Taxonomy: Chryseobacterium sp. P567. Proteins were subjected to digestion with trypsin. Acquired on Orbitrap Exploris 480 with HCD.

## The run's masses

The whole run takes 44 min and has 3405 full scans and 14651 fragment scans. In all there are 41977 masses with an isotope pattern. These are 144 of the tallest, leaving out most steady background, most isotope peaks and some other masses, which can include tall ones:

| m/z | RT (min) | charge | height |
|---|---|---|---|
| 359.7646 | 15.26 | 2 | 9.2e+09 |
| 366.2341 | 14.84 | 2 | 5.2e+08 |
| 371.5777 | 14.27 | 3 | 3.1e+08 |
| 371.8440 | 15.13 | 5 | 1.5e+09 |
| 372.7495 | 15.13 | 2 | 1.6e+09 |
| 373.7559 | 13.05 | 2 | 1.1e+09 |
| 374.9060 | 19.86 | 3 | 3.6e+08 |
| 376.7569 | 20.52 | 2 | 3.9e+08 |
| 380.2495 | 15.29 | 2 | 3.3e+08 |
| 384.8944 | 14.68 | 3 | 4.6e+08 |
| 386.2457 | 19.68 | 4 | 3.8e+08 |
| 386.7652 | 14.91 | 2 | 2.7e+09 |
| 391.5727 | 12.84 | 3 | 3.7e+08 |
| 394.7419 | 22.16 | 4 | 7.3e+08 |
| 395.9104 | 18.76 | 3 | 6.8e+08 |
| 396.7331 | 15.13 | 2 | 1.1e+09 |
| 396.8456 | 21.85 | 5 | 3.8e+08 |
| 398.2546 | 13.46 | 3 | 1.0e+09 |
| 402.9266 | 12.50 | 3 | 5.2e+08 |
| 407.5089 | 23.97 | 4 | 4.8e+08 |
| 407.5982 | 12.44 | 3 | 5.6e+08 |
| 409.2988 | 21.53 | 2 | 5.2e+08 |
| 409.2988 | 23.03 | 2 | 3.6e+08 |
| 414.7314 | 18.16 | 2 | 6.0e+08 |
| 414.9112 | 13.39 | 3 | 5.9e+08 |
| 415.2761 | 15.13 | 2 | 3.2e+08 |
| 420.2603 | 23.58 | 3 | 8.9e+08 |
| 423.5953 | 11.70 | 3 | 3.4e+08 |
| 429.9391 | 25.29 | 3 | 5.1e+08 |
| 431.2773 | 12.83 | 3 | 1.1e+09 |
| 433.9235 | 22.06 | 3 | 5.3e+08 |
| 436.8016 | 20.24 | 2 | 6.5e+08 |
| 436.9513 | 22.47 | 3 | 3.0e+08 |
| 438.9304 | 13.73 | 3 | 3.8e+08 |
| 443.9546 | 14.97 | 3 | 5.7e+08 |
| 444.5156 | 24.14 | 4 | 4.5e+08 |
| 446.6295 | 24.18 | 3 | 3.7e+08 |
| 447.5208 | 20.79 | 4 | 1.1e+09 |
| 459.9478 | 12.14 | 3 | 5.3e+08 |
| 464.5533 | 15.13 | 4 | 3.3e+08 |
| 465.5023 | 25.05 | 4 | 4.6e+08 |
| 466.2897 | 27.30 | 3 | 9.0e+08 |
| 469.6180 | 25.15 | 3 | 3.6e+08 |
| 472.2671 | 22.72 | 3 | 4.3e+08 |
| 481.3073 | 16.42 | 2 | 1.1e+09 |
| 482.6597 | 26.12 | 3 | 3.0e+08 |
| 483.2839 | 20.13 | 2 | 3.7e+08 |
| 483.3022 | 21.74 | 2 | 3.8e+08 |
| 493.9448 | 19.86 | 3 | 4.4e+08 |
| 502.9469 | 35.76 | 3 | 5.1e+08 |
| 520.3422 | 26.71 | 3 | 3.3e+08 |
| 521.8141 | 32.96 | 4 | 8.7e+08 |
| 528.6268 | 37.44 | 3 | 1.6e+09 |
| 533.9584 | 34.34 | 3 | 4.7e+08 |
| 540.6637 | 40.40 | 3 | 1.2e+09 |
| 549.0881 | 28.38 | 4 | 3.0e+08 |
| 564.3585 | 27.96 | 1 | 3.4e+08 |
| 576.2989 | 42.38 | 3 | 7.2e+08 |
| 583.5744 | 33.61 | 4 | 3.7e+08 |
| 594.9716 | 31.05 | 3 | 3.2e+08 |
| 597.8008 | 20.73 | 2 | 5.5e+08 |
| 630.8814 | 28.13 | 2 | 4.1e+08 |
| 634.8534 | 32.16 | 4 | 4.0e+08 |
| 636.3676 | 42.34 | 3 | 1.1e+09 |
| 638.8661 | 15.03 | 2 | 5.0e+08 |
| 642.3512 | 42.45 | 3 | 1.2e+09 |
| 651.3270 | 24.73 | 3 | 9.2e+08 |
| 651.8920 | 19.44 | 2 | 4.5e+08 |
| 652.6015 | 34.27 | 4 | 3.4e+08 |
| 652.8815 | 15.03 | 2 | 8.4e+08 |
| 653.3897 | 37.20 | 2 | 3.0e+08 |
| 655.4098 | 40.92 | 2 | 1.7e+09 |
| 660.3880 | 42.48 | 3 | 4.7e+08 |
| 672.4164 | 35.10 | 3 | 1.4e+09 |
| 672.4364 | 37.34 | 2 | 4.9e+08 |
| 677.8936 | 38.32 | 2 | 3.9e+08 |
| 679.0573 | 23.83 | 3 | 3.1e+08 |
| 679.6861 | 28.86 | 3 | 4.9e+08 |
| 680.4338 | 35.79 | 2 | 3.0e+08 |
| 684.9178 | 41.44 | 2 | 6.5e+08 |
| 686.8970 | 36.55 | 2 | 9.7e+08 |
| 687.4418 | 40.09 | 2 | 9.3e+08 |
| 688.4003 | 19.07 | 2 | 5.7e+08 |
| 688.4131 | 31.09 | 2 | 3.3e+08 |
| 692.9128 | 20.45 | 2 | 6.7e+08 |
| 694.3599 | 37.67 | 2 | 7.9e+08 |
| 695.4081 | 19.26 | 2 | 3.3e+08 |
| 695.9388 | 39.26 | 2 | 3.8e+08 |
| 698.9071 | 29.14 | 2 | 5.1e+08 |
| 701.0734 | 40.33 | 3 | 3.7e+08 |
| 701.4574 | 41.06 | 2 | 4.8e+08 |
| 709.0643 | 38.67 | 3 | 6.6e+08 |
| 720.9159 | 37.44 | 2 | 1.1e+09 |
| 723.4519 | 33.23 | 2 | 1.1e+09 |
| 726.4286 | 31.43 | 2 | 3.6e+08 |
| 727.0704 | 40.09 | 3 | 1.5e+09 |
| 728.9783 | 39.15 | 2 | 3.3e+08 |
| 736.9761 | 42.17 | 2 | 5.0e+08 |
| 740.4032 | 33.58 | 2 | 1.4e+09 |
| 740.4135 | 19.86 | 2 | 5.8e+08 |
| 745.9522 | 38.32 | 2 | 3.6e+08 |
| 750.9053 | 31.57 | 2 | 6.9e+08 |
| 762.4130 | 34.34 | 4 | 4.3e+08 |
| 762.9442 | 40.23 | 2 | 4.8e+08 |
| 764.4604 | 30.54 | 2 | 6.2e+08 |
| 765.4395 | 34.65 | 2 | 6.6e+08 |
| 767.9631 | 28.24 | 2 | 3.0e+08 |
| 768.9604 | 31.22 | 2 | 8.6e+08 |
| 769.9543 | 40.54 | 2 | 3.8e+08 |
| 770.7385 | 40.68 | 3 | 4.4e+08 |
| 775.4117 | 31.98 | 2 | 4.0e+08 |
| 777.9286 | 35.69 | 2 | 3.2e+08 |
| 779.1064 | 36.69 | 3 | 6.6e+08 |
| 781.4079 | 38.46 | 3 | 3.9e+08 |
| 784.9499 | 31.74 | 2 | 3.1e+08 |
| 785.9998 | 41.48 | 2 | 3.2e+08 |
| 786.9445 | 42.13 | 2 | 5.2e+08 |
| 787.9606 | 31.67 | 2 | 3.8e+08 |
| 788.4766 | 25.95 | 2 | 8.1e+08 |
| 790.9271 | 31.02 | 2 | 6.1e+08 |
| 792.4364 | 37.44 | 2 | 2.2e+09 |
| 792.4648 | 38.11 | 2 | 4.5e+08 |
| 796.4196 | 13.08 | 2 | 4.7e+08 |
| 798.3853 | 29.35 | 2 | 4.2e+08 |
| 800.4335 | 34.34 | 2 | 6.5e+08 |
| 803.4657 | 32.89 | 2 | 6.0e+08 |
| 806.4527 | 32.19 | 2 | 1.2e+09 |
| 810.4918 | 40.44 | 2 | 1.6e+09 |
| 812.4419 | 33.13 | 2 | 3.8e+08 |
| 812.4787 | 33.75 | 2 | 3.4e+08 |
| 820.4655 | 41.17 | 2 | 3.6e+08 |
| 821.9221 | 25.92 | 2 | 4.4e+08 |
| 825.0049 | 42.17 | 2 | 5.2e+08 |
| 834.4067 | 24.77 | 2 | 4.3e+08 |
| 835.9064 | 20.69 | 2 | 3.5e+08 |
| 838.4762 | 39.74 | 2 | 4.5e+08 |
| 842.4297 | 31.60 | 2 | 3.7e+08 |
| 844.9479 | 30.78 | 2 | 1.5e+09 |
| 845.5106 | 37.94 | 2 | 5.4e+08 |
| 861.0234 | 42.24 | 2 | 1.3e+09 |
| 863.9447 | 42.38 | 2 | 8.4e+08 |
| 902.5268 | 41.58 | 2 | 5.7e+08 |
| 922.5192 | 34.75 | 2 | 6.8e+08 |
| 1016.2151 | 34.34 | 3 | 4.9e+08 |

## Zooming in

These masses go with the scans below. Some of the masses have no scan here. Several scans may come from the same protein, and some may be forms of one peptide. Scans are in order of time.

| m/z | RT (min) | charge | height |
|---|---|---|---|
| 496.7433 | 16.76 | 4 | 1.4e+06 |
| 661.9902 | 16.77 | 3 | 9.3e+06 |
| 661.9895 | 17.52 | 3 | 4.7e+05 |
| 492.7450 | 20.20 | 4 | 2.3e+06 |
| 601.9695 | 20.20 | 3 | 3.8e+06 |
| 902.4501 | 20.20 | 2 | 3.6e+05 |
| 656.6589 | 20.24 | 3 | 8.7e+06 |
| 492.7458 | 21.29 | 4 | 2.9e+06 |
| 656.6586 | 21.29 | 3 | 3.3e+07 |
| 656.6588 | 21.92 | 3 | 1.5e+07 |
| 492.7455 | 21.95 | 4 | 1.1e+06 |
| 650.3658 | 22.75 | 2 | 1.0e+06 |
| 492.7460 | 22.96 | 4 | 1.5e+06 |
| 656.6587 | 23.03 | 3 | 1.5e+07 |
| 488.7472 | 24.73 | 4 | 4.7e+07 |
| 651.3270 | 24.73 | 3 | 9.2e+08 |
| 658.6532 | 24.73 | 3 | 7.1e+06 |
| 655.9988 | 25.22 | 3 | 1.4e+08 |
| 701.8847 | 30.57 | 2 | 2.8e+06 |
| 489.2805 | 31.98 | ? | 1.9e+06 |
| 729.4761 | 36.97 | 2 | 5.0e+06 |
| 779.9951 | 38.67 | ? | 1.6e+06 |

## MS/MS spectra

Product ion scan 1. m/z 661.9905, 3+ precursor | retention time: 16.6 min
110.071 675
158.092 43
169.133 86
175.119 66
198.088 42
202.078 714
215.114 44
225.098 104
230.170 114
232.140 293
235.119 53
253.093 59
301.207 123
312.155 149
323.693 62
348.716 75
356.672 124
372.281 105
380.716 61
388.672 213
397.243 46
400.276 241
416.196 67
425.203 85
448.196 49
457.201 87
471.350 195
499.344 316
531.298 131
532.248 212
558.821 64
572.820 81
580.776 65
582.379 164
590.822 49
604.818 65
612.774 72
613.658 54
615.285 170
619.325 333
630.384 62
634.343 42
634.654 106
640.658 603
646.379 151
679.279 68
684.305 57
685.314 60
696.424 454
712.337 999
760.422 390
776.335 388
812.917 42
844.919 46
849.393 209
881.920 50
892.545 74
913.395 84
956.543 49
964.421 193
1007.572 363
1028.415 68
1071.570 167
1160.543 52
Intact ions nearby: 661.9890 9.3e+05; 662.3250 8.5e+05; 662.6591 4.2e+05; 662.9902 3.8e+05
Peak labels:
y1 +R: 175.119
y2 +G: 232.140
y6: 532.248
y7 +M[Oxidation]: 679.279
y8 +P: 776.335
y8++: 388.672
y9 +H: 913.395
y9++: 457.201
y10 +D: 1028.415
y12++ +PV: 612.774
b1 +[TMT6plex]-A: 301.207
b2 +V: 400.276
b3 +V: 499.344
b4 +M[Oxidation]: 646.379
b5 +N: 760.422
b7 +PV: 956.543
b8 +D: 1071.570
b9++ +H: 604.818
y1-NH3: 158.092
y2-NH3: 215.114
y7-CH4SO: 615.285
y8-CH4SO: 712.337
y8-CH4SO++: 356.672
y9-CH4SO: 849.393
y9-CH4SO++: 425.203
y9-H2O++: 448.196
y10-CH4SO: 964.421
y12-CH4SO: 1160.543
y12-CH4SO++: 580.776
b4-CH4SO: 582.379
b5-CH4SO: 696.424
b7-CH4SO: 892.545
b8-CH4SO: 1007.572
a2: 372.281
a3: 471.350
prec-CH4SO+++: 640.658
int. PVD: 312.155
imm. H: 110.071
tag ion: 230.170
Candidates, best first: {"[TMT6plex]-AVVM[Oxidation]NPVDHPM[Oxidation]GGGEGR": "99%"}

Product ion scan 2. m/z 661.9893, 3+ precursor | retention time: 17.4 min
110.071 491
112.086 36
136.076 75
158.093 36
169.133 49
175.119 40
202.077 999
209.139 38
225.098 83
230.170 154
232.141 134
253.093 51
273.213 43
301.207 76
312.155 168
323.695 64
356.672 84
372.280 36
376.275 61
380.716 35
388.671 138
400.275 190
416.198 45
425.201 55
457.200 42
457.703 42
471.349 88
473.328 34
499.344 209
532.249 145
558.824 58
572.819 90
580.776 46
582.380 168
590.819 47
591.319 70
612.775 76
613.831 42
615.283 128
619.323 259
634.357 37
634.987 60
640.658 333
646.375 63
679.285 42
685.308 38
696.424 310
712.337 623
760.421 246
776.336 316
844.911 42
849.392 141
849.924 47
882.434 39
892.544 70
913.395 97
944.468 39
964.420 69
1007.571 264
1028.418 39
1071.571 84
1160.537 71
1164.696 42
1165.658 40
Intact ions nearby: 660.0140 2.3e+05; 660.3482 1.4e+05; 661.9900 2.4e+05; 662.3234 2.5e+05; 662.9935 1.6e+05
The same precursor as scan 1. Recurring here: scan 1's y6, y7, y8, y8++, y9, y9++, y10 and y12++.
Peak labels:
y1 +R: 175.119
y2 +G: 232.141
y6: 532.249
y7 +M[Oxidation]: 679.285
y8 +P: 776.336
y8++: 388.671
y9 +H: 913.395
y9++: 457.200
y10 +D: 1028.418
y12++ +PV: 612.775
b1 +[TMT6plex]-A: 301.207
b2 +V: 400.275
b3 +V: 499.344
b4 +M[Oxidation]: 646.375
b5 +N: 760.421
b8 +PVD: 1071.571
y1-NH3: 158.093
y7-CH4SO: 615.283
y8-CH4SO: 712.337
y8-CH4SO++: 356.672
y9-CH4SO: 849.392
y9-CH4SO++: 425.201
y10-CH4SO: 964.420
y12-CH4SO: 1160.537
y12-CH4SO++: 580.776
b4-CH4SO: 582.380
b5-CH4SO: 696.424
b7-CH4SO: 892.544
b8-CH4SO: 1007.571
a1: 273.213
a2: 372.280
a3: 471.349
prec-CH4SO+++: 640.658
int. PVD: 312.155
imm. H: 110.071
imm. R-NH3: 112.086
tag ion: 230.170
y9++ iso1: 457.703
Candidates, best first: {"[TMT6plex]-AVVM[Oxidation]NPVDHPM[Oxidation]GGGEGR": "99%"}

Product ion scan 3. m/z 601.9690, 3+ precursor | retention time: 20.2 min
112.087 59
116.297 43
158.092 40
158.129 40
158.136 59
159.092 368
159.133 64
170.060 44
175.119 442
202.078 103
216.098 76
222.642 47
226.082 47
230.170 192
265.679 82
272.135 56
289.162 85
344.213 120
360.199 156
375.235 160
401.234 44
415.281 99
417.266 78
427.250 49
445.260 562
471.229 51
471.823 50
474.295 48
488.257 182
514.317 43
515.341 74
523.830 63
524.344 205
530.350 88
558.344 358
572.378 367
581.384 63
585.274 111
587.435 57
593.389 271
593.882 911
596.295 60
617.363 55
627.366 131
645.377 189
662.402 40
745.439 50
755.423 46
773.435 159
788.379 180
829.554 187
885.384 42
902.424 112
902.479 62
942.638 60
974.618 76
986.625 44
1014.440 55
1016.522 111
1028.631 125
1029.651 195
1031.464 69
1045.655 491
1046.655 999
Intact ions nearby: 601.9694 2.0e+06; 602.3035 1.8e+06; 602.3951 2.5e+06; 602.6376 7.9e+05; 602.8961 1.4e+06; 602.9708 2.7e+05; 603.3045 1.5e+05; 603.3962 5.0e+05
Peak labels:
y1 +R: 175.119
y2 +N: 289.162
y3 +A: 360.199
y4 +Q: 488.257
y6 +WN: 788.379
y7 +N: 902.424
y8 +E: 1031.464
b1 +[TMT6plex]-N: 344.213
b2 +T: 445.260
b3 +I: 558.344
b4 +S: 645.377
b5 +Q: 773.435
b6 +E: 902.479
b7 +N: 1016.522
y1-NH3: 158.092
y2-NH3: 272.135
y4-NH3: 471.229
y5-NH3: 585.274
y8-NH3: 1014.440
b2-H2O: 427.250
b4-H2O: 627.366
b5-H2O: 755.423
a2: 417.266
a3: 530.350
a5: 745.439
prec-NH3+++: 596.295
int. SQ: 216.098
imm. R-NH3: 112.087
imm. W: 159.092
tag ion: 230.170
Candidates, best first: {"[TMT6plex]-NTISQENWNQANR": "99%"}

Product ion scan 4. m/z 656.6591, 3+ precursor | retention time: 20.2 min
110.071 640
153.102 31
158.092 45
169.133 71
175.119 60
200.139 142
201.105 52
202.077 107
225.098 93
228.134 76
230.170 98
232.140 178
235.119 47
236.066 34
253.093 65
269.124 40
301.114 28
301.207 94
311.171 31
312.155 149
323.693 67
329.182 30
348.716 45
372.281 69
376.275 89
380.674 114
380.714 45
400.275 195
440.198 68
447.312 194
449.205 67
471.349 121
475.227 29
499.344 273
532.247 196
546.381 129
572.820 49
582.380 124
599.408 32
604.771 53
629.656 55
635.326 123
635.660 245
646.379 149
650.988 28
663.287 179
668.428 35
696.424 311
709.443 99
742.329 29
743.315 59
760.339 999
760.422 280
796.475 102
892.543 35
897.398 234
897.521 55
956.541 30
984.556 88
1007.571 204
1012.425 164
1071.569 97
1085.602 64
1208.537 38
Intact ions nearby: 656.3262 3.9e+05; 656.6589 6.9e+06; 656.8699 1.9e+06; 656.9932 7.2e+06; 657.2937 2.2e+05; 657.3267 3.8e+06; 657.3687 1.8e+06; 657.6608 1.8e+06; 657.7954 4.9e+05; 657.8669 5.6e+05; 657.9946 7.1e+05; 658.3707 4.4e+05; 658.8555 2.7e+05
Compared with scan 2, the neutral mass is about 15.99 Da lighter. Recurring here: scan 2's b2, b3, b4, b5, b8, y1, y2 and y6. Shifted by that mass, divided by the ion's charge: scan 2's y7 to 663.287, y8 to 760.339, y8++ to 380.674, y9 to 897.398, y9++ to 449.205.
Peak labels:
y1 +R: 175.119
y2 +G: 232.140
y5 +GGE: 475.227
y6 +G: 532.247
y7 +M: 663.287
y8 +P: 760.339
y8++: 380.674
y9 +H: 897.398
y9++: 449.205
y10 +D: 1012.425
y12 +PV: 1208.537
y12++: 604.771
b1 +[TMT6plex]-A: 301.207
b2 +V: 400.275
b3 +V: 499.344
b4 +M[Oxidation]: 646.379
b5 +N: 760.422
b7 +PV: 956.541
b8 +D: 1071.569
y1-NH3: 158.092
y8-H2O: 742.329
y8-NH3: 743.315
y9-H2O++: 440.198
b4-CH4SO: 582.380
b5-CH4SO: 696.424
b7-CH4SO: 892.543
b8-CH4SO: 1007.571
a2: 372.281
a3: 471.349
prec-CH4SO+++: 635.326
prec-NH3+++: 650.988
int. DH-CO: 225.098
int. HP: 235.119
int. DH: 253.093
int. GGGE: 301.114
int. NPV: 311.171
int. PVD: 312.155
imm. H: 110.071
tag ion: 230.170
prec-CH4SO+++ iso1: 635.660
Candidates, best first: {"[TMT6plex]-AVVM[Oxidation]NPVDHPMGGGEGR": "99%"}

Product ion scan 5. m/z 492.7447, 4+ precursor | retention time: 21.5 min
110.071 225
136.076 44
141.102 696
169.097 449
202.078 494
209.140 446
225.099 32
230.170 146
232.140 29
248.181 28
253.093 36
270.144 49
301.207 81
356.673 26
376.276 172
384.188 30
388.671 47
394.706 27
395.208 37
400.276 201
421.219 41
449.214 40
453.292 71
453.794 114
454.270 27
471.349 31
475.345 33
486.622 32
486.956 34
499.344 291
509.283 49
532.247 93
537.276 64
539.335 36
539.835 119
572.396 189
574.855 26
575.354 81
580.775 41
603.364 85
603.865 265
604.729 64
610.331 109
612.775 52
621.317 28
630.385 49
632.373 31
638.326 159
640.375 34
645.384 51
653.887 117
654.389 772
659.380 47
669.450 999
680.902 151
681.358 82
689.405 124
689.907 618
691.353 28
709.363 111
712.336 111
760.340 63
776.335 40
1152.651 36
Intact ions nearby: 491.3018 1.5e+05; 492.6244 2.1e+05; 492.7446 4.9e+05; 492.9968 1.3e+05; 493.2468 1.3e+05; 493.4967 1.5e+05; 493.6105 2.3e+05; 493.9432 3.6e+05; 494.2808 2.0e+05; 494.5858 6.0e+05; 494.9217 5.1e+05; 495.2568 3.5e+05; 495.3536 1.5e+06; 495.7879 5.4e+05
Same neutral mass as scan 4, at another charge. A modification may sit on another residue here, which would move the fragments between the two sites. Recurring here: scan 4's b1, b2, b3, y2 and y6.
Peak labels:
y2 +GR: 232.140
y6: 532.247
y8 +PM[Oxidation]: 776.335
y8++: 388.671
y12++: 612.775
b1 +[TMT6plex]-A: 301.207
b2 +V: 400.276
b3 +V: 499.344
b4 +M: 630.385
y8-CH4SO: 712.336
y8-CH4SO++: 356.673
y12-CH4SO++: 580.775
a3: 471.349
imm. H: 110.071
tag ion: 230.170
Candidates, best first: {"[TMT6plex]-AVVMNPVDHPM[Oxidation]GGGEGR": "90%"}

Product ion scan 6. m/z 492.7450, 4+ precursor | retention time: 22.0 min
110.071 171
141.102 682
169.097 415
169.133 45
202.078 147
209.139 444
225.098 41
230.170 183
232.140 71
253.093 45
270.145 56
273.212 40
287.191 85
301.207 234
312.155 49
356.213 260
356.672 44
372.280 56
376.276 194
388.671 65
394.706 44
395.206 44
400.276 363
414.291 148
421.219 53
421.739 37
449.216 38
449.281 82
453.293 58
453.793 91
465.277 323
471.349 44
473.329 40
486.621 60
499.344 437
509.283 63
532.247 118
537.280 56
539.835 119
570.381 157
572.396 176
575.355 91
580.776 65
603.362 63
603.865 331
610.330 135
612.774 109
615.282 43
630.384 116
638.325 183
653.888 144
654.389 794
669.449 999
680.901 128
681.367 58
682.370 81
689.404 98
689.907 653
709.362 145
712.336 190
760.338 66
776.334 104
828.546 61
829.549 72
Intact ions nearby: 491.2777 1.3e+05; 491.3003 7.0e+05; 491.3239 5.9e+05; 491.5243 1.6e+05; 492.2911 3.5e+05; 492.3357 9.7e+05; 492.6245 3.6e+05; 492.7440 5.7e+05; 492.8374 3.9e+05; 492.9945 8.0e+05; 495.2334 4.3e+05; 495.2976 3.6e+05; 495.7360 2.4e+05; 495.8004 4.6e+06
The same precursor as scan 5. Shared peaks include that scan's b2, b3, b4, y2, y6, y8, y8++ and y12++.
Peak labels:
y2 +GR: 232.140
y6: 532.247
y8 +PM[Oxidation]: 776.334
y8++: 388.671
y12++: 612.774
b1 +[TMT6plex]-A: 301.207
b2 +V: 400.276
b3 +V: 499.344
b4 +M: 630.384
y7-CH4SO: 615.282
y8-CH4SO: 712.336
y8-CH4SO++: 356.672
y12-CH4SO++: 580.776
a1: 273.212
a2: 372.280
a3: 471.349
imm. H: 110.071
tag ion: 230.170
Candidates, best first: {"[TMT6plex]-AVVMNPVDHPM[Oxidation]GGGEGR": "99%"}

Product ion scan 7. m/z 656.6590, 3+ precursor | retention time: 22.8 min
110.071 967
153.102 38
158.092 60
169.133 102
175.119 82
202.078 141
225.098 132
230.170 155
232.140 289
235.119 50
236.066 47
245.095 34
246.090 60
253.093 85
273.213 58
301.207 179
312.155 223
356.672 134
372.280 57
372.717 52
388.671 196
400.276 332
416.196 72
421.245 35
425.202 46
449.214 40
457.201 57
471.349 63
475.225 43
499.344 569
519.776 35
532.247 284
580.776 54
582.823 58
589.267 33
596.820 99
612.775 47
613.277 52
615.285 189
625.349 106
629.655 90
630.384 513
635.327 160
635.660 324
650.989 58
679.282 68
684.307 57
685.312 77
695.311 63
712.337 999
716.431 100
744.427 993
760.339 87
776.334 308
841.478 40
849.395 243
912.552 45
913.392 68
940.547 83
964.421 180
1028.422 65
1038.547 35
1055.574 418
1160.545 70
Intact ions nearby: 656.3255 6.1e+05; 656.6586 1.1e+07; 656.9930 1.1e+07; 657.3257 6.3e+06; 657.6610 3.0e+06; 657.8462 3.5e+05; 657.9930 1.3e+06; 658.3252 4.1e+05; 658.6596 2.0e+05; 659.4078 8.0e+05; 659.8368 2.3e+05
The same precursor as scan 4, but 3 min later. A modification may sit on another residue here, which would move the fragments between the two sites. Recurring here: scan 4's b1, b2, b3, y1, y2, y5 and y6.
Peak labels:
y1 +R: 175.119
y2 +G: 232.140
y5 +GGE: 475.225
y6 +G: 532.247
y7 +M[Oxidation]: 679.282
y8 +P: 776.334
y8++: 388.671
y9 +H: 913.392
y9++: 457.201
y10 +D: 1028.422
y12++ +PV: 612.775
b1 +[TMT6plex]-A: 301.207
b2 +V: 400.276
b3 +V: 499.344
b4 +M: 630.384
b5 +N: 744.427
b6 +P: 841.478
b7 +V: 940.547
b8 +D: 1055.574
b9++ +H: 596.820
y1-NH3: 158.092
y7-CH4SO: 615.285
y8-CH4SO: 712.337
y8-CH4SO++: 356.672
y9-CH4SO: 849.395
y9-CH4SO++: 425.202
y10-CH4SO: 964.421
y12-CH4SO: 1160.545
y12-CH4SO++: 580.776
b8-NH3: 1038.547
a1: 273.213
a2: 372.280
a3: 471.349
a5: 716.431
a7: 912.552
prec-CH4SO+++: 635.327
prec-NH3+++: 650.989
int. DH-CO: 225.098
int. HP: 235.119
int. PM[Oxidation]: 245.095
int. MN: 246.090
int. DH: 253.093
int. PVD: 312.155
int. PVDH: 449.214
imm. H: 110.071
tag ion: 230.170
y12++ iso1: 613.277
prec-CH4SO+++ iso1: 635.660
Candidates, best first: {"[TMT6plex]-AVVMNPVDHPM[Oxidation]GGGEGR": "99%"}

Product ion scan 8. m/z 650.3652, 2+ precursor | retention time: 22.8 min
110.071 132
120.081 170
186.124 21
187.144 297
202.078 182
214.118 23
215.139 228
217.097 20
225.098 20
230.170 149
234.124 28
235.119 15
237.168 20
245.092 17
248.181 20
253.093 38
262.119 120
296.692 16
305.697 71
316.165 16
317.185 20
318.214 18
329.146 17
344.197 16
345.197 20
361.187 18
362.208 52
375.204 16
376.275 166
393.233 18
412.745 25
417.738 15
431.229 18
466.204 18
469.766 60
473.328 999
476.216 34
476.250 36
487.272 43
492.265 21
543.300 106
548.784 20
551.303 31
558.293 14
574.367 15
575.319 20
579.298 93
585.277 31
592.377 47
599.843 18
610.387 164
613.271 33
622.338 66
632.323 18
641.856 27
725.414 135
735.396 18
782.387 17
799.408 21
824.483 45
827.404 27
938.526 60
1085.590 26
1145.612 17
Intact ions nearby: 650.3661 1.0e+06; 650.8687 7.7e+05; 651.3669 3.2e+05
Peak labels:
y1 +K[TMT6plex]: 376.275
y2 +P: 473.328
y3 +H: 610.387
y4 +D: 725.414
y5 +V: 824.483
y5++: 412.745
y6 +N: 938.526
y6++: 469.766
y7 +F: 1085.590
y7++: 543.300
y8++ +L: 599.843
b2 +TL: 215.139
b3 +F: 362.208
b4 +N: 476.250
b5 +V: 575.319
b7 +DH: 827.404
y3-H2O: 592.377
b3-H2O: 344.197
b5-NH3: 558.293
a2: 187.144
a7: 799.408
prec-NH3++: 641.856
int. NV-CO: 186.124
int. NV: 214.118
int. DH-CO: 225.098
int. FN-CO: 234.124
int. HP: 235.119
int. DH: 253.093
int. FN: 262.119
int. NVD: 329.146
int. FNV: 361.187
int. LFN: 375.204
int. NVDH: 466.204
int. FNVD: 476.216
imm. H: 110.071
imm. F: 120.081
tag ion: 230.170
Candidates, best first: {"TLFNVDHPK[TMT6plex]": "99%"}

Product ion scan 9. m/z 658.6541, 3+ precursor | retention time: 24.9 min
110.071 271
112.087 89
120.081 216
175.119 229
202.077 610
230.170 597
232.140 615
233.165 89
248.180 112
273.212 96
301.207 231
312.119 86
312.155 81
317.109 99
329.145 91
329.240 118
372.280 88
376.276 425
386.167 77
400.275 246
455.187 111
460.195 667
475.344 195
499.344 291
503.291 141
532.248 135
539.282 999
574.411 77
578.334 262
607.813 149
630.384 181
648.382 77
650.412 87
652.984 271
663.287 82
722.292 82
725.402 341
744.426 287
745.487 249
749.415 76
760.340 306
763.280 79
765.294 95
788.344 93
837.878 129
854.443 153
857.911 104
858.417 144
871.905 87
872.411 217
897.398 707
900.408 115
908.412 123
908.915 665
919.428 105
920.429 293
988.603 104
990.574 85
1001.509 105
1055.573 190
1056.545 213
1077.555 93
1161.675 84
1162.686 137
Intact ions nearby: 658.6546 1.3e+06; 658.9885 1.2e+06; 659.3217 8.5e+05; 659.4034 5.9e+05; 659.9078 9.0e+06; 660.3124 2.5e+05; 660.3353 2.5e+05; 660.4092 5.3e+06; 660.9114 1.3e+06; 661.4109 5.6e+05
Relative to scan 4, this peptide measures about 5.99 Da heavier. The peaks in common include scan 4's b2, b3, y1, y2, y6, y7, y8 and y9. Moved by the same mass: scan 4's b8 to 1077.555.
Peak labels:
y1 +R: 175.119
y2 +G: 232.140
y6: 532.248
y7 +M: 663.287
y8 +P: 760.340
y9 +H: 897.398
b1 +[TMT6plex]-A: 301.207
b2 +V: 400.275
b3 +V: 499.344
b4 +M: 630.384
b5 +N: 744.426
b8 +PVD[Cation:Na]: 1077.555
b9++ +H: 607.813
b15++: 871.905
a1: 273.212
a2: 372.280
prec-NH3+++: 652.984
imm. H: 110.071
imm. R-NH3: 112.087
tag ion: 230.170
Candidates, best first: {"[TMT6plex]-AVVMNPVDHPMGGGEGR with a sodium ion in place of a proton (+21.982 Da) (unlocalised)": "90%"}

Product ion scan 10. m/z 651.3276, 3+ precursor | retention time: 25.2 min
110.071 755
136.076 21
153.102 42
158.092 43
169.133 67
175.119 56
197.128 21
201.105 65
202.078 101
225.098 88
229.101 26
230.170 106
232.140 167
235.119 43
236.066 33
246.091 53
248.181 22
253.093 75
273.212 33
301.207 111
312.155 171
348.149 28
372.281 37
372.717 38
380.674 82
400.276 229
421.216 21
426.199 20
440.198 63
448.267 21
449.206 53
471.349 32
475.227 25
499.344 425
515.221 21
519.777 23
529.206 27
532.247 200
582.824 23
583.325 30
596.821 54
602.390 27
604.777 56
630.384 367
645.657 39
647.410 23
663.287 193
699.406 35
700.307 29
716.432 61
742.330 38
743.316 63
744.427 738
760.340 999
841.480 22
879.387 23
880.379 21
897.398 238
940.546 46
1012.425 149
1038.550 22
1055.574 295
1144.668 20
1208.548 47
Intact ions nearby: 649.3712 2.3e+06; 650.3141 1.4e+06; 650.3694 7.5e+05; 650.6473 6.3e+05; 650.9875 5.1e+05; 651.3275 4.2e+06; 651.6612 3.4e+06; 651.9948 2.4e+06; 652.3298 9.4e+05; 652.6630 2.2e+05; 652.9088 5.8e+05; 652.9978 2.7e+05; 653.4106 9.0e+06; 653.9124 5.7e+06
Against scan 5, the neutral mass is about 15.99 Da lighter. The peaks in common include that scan's b1, b2, b3, b4, y2 and y6. Shifted by that mass, divided by the ion's charge: that scan's y8 to 760.340, y8++ to 380.674, y12++ to 604.777.
Peak labels:
y1 +R: 175.119
y2 +G: 232.140
y5 +GGE: 475.227
y6 +G: 532.247
y7 +M: 663.287
y8 +P: 760.340
y8++: 380.674
y9 +H: 897.398
y9++: 449.206
y10 +D: 1012.425
y12 +PV: 1208.548
y12++: 604.777
b1 +[TMT6plex]-A: 301.207
b2 +V: 400.276
b3 +V: 499.344
b4 +M: 630.384
b5 +N: 744.427
b6 +P: 841.480
b7 +V: 940.546
b8 +D: 1055.574
b9++ +H: 596.821
y1-NH3: 158.092
y6-NH3: 515.221
y8-H2O: 742.330
y8-NH3: 743.316
y9-H2O: 879.387
y9-NH3: 880.379
y9-H2O++: 440.198
b8-NH3: 1038.550
a1: 273.212
a2: 372.281
a3: 471.349
a4: 602.390
a5: 716.432
prec-NH3+++: 645.657
int. PV-CO: 169.133
int. PV: 197.128
int. PM-CO: 201.105
int. DH-CO: 225.098
int. PM: 229.101
int. HP: 235.119
int. MN: 246.091
int. DH: 253.093
int. PVD: 312.155
int. NPVD: 426.199
int. PMGGGE: 529.206
imm. H: 110.071
tag ion: 230.170
Candidates, best first: {"[TMT6plex]-AVVMNPVDHPMGGGEGR": "99%"}

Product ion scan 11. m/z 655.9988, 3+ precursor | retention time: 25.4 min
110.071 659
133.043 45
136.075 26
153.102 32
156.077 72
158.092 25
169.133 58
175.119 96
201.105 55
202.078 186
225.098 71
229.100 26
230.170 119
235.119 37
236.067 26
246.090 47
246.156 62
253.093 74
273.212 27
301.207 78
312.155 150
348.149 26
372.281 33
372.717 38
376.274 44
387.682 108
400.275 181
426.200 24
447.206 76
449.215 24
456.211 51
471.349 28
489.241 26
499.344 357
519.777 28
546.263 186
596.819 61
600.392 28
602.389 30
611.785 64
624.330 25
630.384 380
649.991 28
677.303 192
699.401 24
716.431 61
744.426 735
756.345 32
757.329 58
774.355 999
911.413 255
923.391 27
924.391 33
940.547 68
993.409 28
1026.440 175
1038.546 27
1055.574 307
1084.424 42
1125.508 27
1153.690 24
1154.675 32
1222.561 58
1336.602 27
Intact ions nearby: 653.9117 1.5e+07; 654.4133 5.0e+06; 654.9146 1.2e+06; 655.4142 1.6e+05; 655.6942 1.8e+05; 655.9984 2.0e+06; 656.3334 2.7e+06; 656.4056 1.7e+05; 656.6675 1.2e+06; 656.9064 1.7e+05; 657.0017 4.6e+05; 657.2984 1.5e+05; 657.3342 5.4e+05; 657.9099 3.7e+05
Relative to scan 10, the neutral mass is about 14.01 Da heavier. Shared peaks include that scan's b2, b3, b4, b5, b7, b8, b9++ and y1. Shifted by that mass, divided by the ion's charge: scan 10's y5 to 489.241, y6 to 546.263, y7 to 677.303, y8 to 774.355, y8++ to 387.682.
Peak labels:
y1 +R: 175.119
y5: 489.241
y6 +G: 546.263
y7 +M: 677.303
y8 +P: 774.355
y8++: 387.682
y9 +H: 911.413
y9++: 456.211
y10 +D: 1026.440
y11 +V: 1125.508
y12 +P: 1222.561
y12++: 611.785
y13 +N: 1336.602
b1 +[TMT6plex]-A: 301.207
b2 +V: 400.275
b3 +V: 499.344
b4 +M: 630.384
b5 +N: 744.426
b7 +PV: 940.547
b8 +D: 1055.574
b9++ +H: 596.819
y1-NH3: 158.092
y8-H2O: 756.345
y8-NH3: 757.329
y9-H2O++: 447.206
b8-NH3: 1038.546
a1: 273.212
a2: 372.281
a3: 471.349
a4: 602.389
a5: 716.431
prec-H2O+++: 649.991
int. PM-CO: 201.105
int. DH-CO: 225.098
int. PM: 229.100
int. HP: 235.119
int. MN: 246.090
int. DH: 253.093
int. PVD: 312.155
int. NPVD: 426.200
int. PVDH: 449.215
imm. H: 110.071
tag ion: 230.170
Candidates, best first: {"[TMT6plex]-AVVMNPVDHPMGGGE[Methyl]GR": "85%"}

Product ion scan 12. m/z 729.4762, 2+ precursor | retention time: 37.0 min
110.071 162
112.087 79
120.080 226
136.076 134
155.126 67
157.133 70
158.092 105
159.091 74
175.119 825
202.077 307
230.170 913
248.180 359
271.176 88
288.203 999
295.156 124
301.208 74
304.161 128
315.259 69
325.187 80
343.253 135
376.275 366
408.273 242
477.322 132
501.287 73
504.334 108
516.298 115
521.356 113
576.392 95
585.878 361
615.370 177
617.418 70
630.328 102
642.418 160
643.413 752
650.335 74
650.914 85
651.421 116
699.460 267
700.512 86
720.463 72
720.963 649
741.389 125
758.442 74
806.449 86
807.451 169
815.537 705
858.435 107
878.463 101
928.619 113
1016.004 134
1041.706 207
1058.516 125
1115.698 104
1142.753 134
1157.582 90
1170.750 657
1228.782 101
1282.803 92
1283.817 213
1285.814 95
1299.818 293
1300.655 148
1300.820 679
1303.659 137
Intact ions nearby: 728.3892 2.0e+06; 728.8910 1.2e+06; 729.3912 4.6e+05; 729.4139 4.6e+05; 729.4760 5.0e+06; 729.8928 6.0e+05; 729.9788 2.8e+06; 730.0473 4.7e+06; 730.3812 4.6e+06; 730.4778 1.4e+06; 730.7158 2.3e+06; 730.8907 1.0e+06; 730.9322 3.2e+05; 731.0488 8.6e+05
Peak labels:
y1 +R: 175.119
y2 +L: 288.203
y5 +ILE: 643.413
y6 +D: 758.442
y7 +K[TMT6plex]: 1115.698
b1 +[TMT6plex]-L: 343.253
b2 +K[TMT6plex]: 700.512
b3 +D: 815.537
b4 +I: 928.619
b5 +L: 1041.706
b5++: 521.356
b6 +E: 1170.750
b6++: 585.878
b7++ +L: 642.418
y1-NH3: 158.092
y2-NH3: 271.176
a1: 315.259
a6: 1142.753
prec-H2O++: 720.463
prec-NH3++: 720.963
int. K[TMT6plex]DIL: 699.460
imm. R-NH3: 112.087
tag ion: 230.170
Candidates, best first: {"[TMT6plex]-LK[TMT6plex]DILELR": "60%", "[TMT6plex]-LK[TMT6plex]DLLELR": "35%"}
The sequence fits with Ile and with Leu.
Likely interfering peptide: [TMT6plex]-VGDEVEAEVLTLDREER/3 at m/z 730.05, with y2 304.161, b3 501.287, b4 630.328, b6 858.435, b8 1058.516, b9 1157.582

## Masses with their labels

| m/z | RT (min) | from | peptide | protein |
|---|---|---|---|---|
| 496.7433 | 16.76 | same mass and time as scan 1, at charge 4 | [TMT6plex]-AVVM[Oxidation]NPVDHPM[Oxidation]GGGEGR | rplB |
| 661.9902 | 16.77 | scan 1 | [TMT6plex]-AVVM[Oxidation]NPVDHPM[Oxidation]GGGEGR | rplB |
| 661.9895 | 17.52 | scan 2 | [TMT6plex]-AVVM[Oxidation]NPVDHPM[Oxidation]GGGEGR | rplB |
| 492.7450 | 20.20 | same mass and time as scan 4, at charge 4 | [TMT6plex]-AVVM[Oxidation]NPVDHPMGGGEGR | rplB |
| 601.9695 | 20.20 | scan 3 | [TMT6plex]-NTISQENWNQANR | IucA/IucC family siderophore biosynthesis protein (A0A411DMM2) |
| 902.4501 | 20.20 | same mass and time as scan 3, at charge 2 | [TMT6plex]-NTISQENWNQANR | IucA/IucC family siderophore biosynthesis protein (A0A411DMM2) |
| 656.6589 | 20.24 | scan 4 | [TMT6plex]-AVVM[Oxidation]NPVDHPMGGGEGR | rplB |
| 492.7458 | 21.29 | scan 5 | [TMT6plex]-AVVMNPVDHPM[Oxidation]GGGEGR | rplB |
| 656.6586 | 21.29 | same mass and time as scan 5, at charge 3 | [TMT6plex]-AVVMNPVDHPM[Oxidation]GGGEGR | rplB |
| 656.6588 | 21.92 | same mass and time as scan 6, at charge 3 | [TMT6plex]-AVVMNPVDHPM[Oxidation]GGGEGR | rplB |
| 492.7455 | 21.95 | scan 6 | [TMT6plex]-AVVMNPVDHPM[Oxidation]GGGEGR | rplB |
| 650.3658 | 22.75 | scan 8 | TLFNVDHPK[TMT6plex] | IucA/IucC family siderophore biosynthesis protein (A0A411DMM2) |
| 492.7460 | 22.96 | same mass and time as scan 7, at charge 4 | [TMT6plex]-AVVMNPVDHPM[Oxidation]GGGEGR | rplB |
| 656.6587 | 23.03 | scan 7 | [TMT6plex]-AVVMNPVDHPM[Oxidation]GGGEGR | rplB |
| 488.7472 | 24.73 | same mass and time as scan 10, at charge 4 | [TMT6plex]-AVVMNPVDHPMGGGEGR | rplB |
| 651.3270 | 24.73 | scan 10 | [TMT6plex]-AVVMNPVDHPMGGGEGR | rplB |
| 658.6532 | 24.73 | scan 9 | [TMT6plex]-AVVMNPVDHPMGGGEGR + a sodium ion in place of a proton (+21.982 Da) (site open) | rplB |
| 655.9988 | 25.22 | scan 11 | [TMT6plex]-AVVMNPVDHPMGGGE[Methyl]GR | rplB |
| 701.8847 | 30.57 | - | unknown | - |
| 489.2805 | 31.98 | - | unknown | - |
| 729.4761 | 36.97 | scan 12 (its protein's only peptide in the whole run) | [TMT6plex]-LK[TMT6plex]DILELR (I or L uncertain) | Alanine racemase (A0A411DS48) (rests on one peptide) |
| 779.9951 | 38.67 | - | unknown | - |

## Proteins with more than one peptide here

- Scans 3 and 8: 2 peptides of IucA/IucC family siderophore biosynthesis protein (EU348_10535, A0A411DMM2, Chryseobacterium indologenes). These scans cover residues 7-19 and 280-288 of its 603 residues.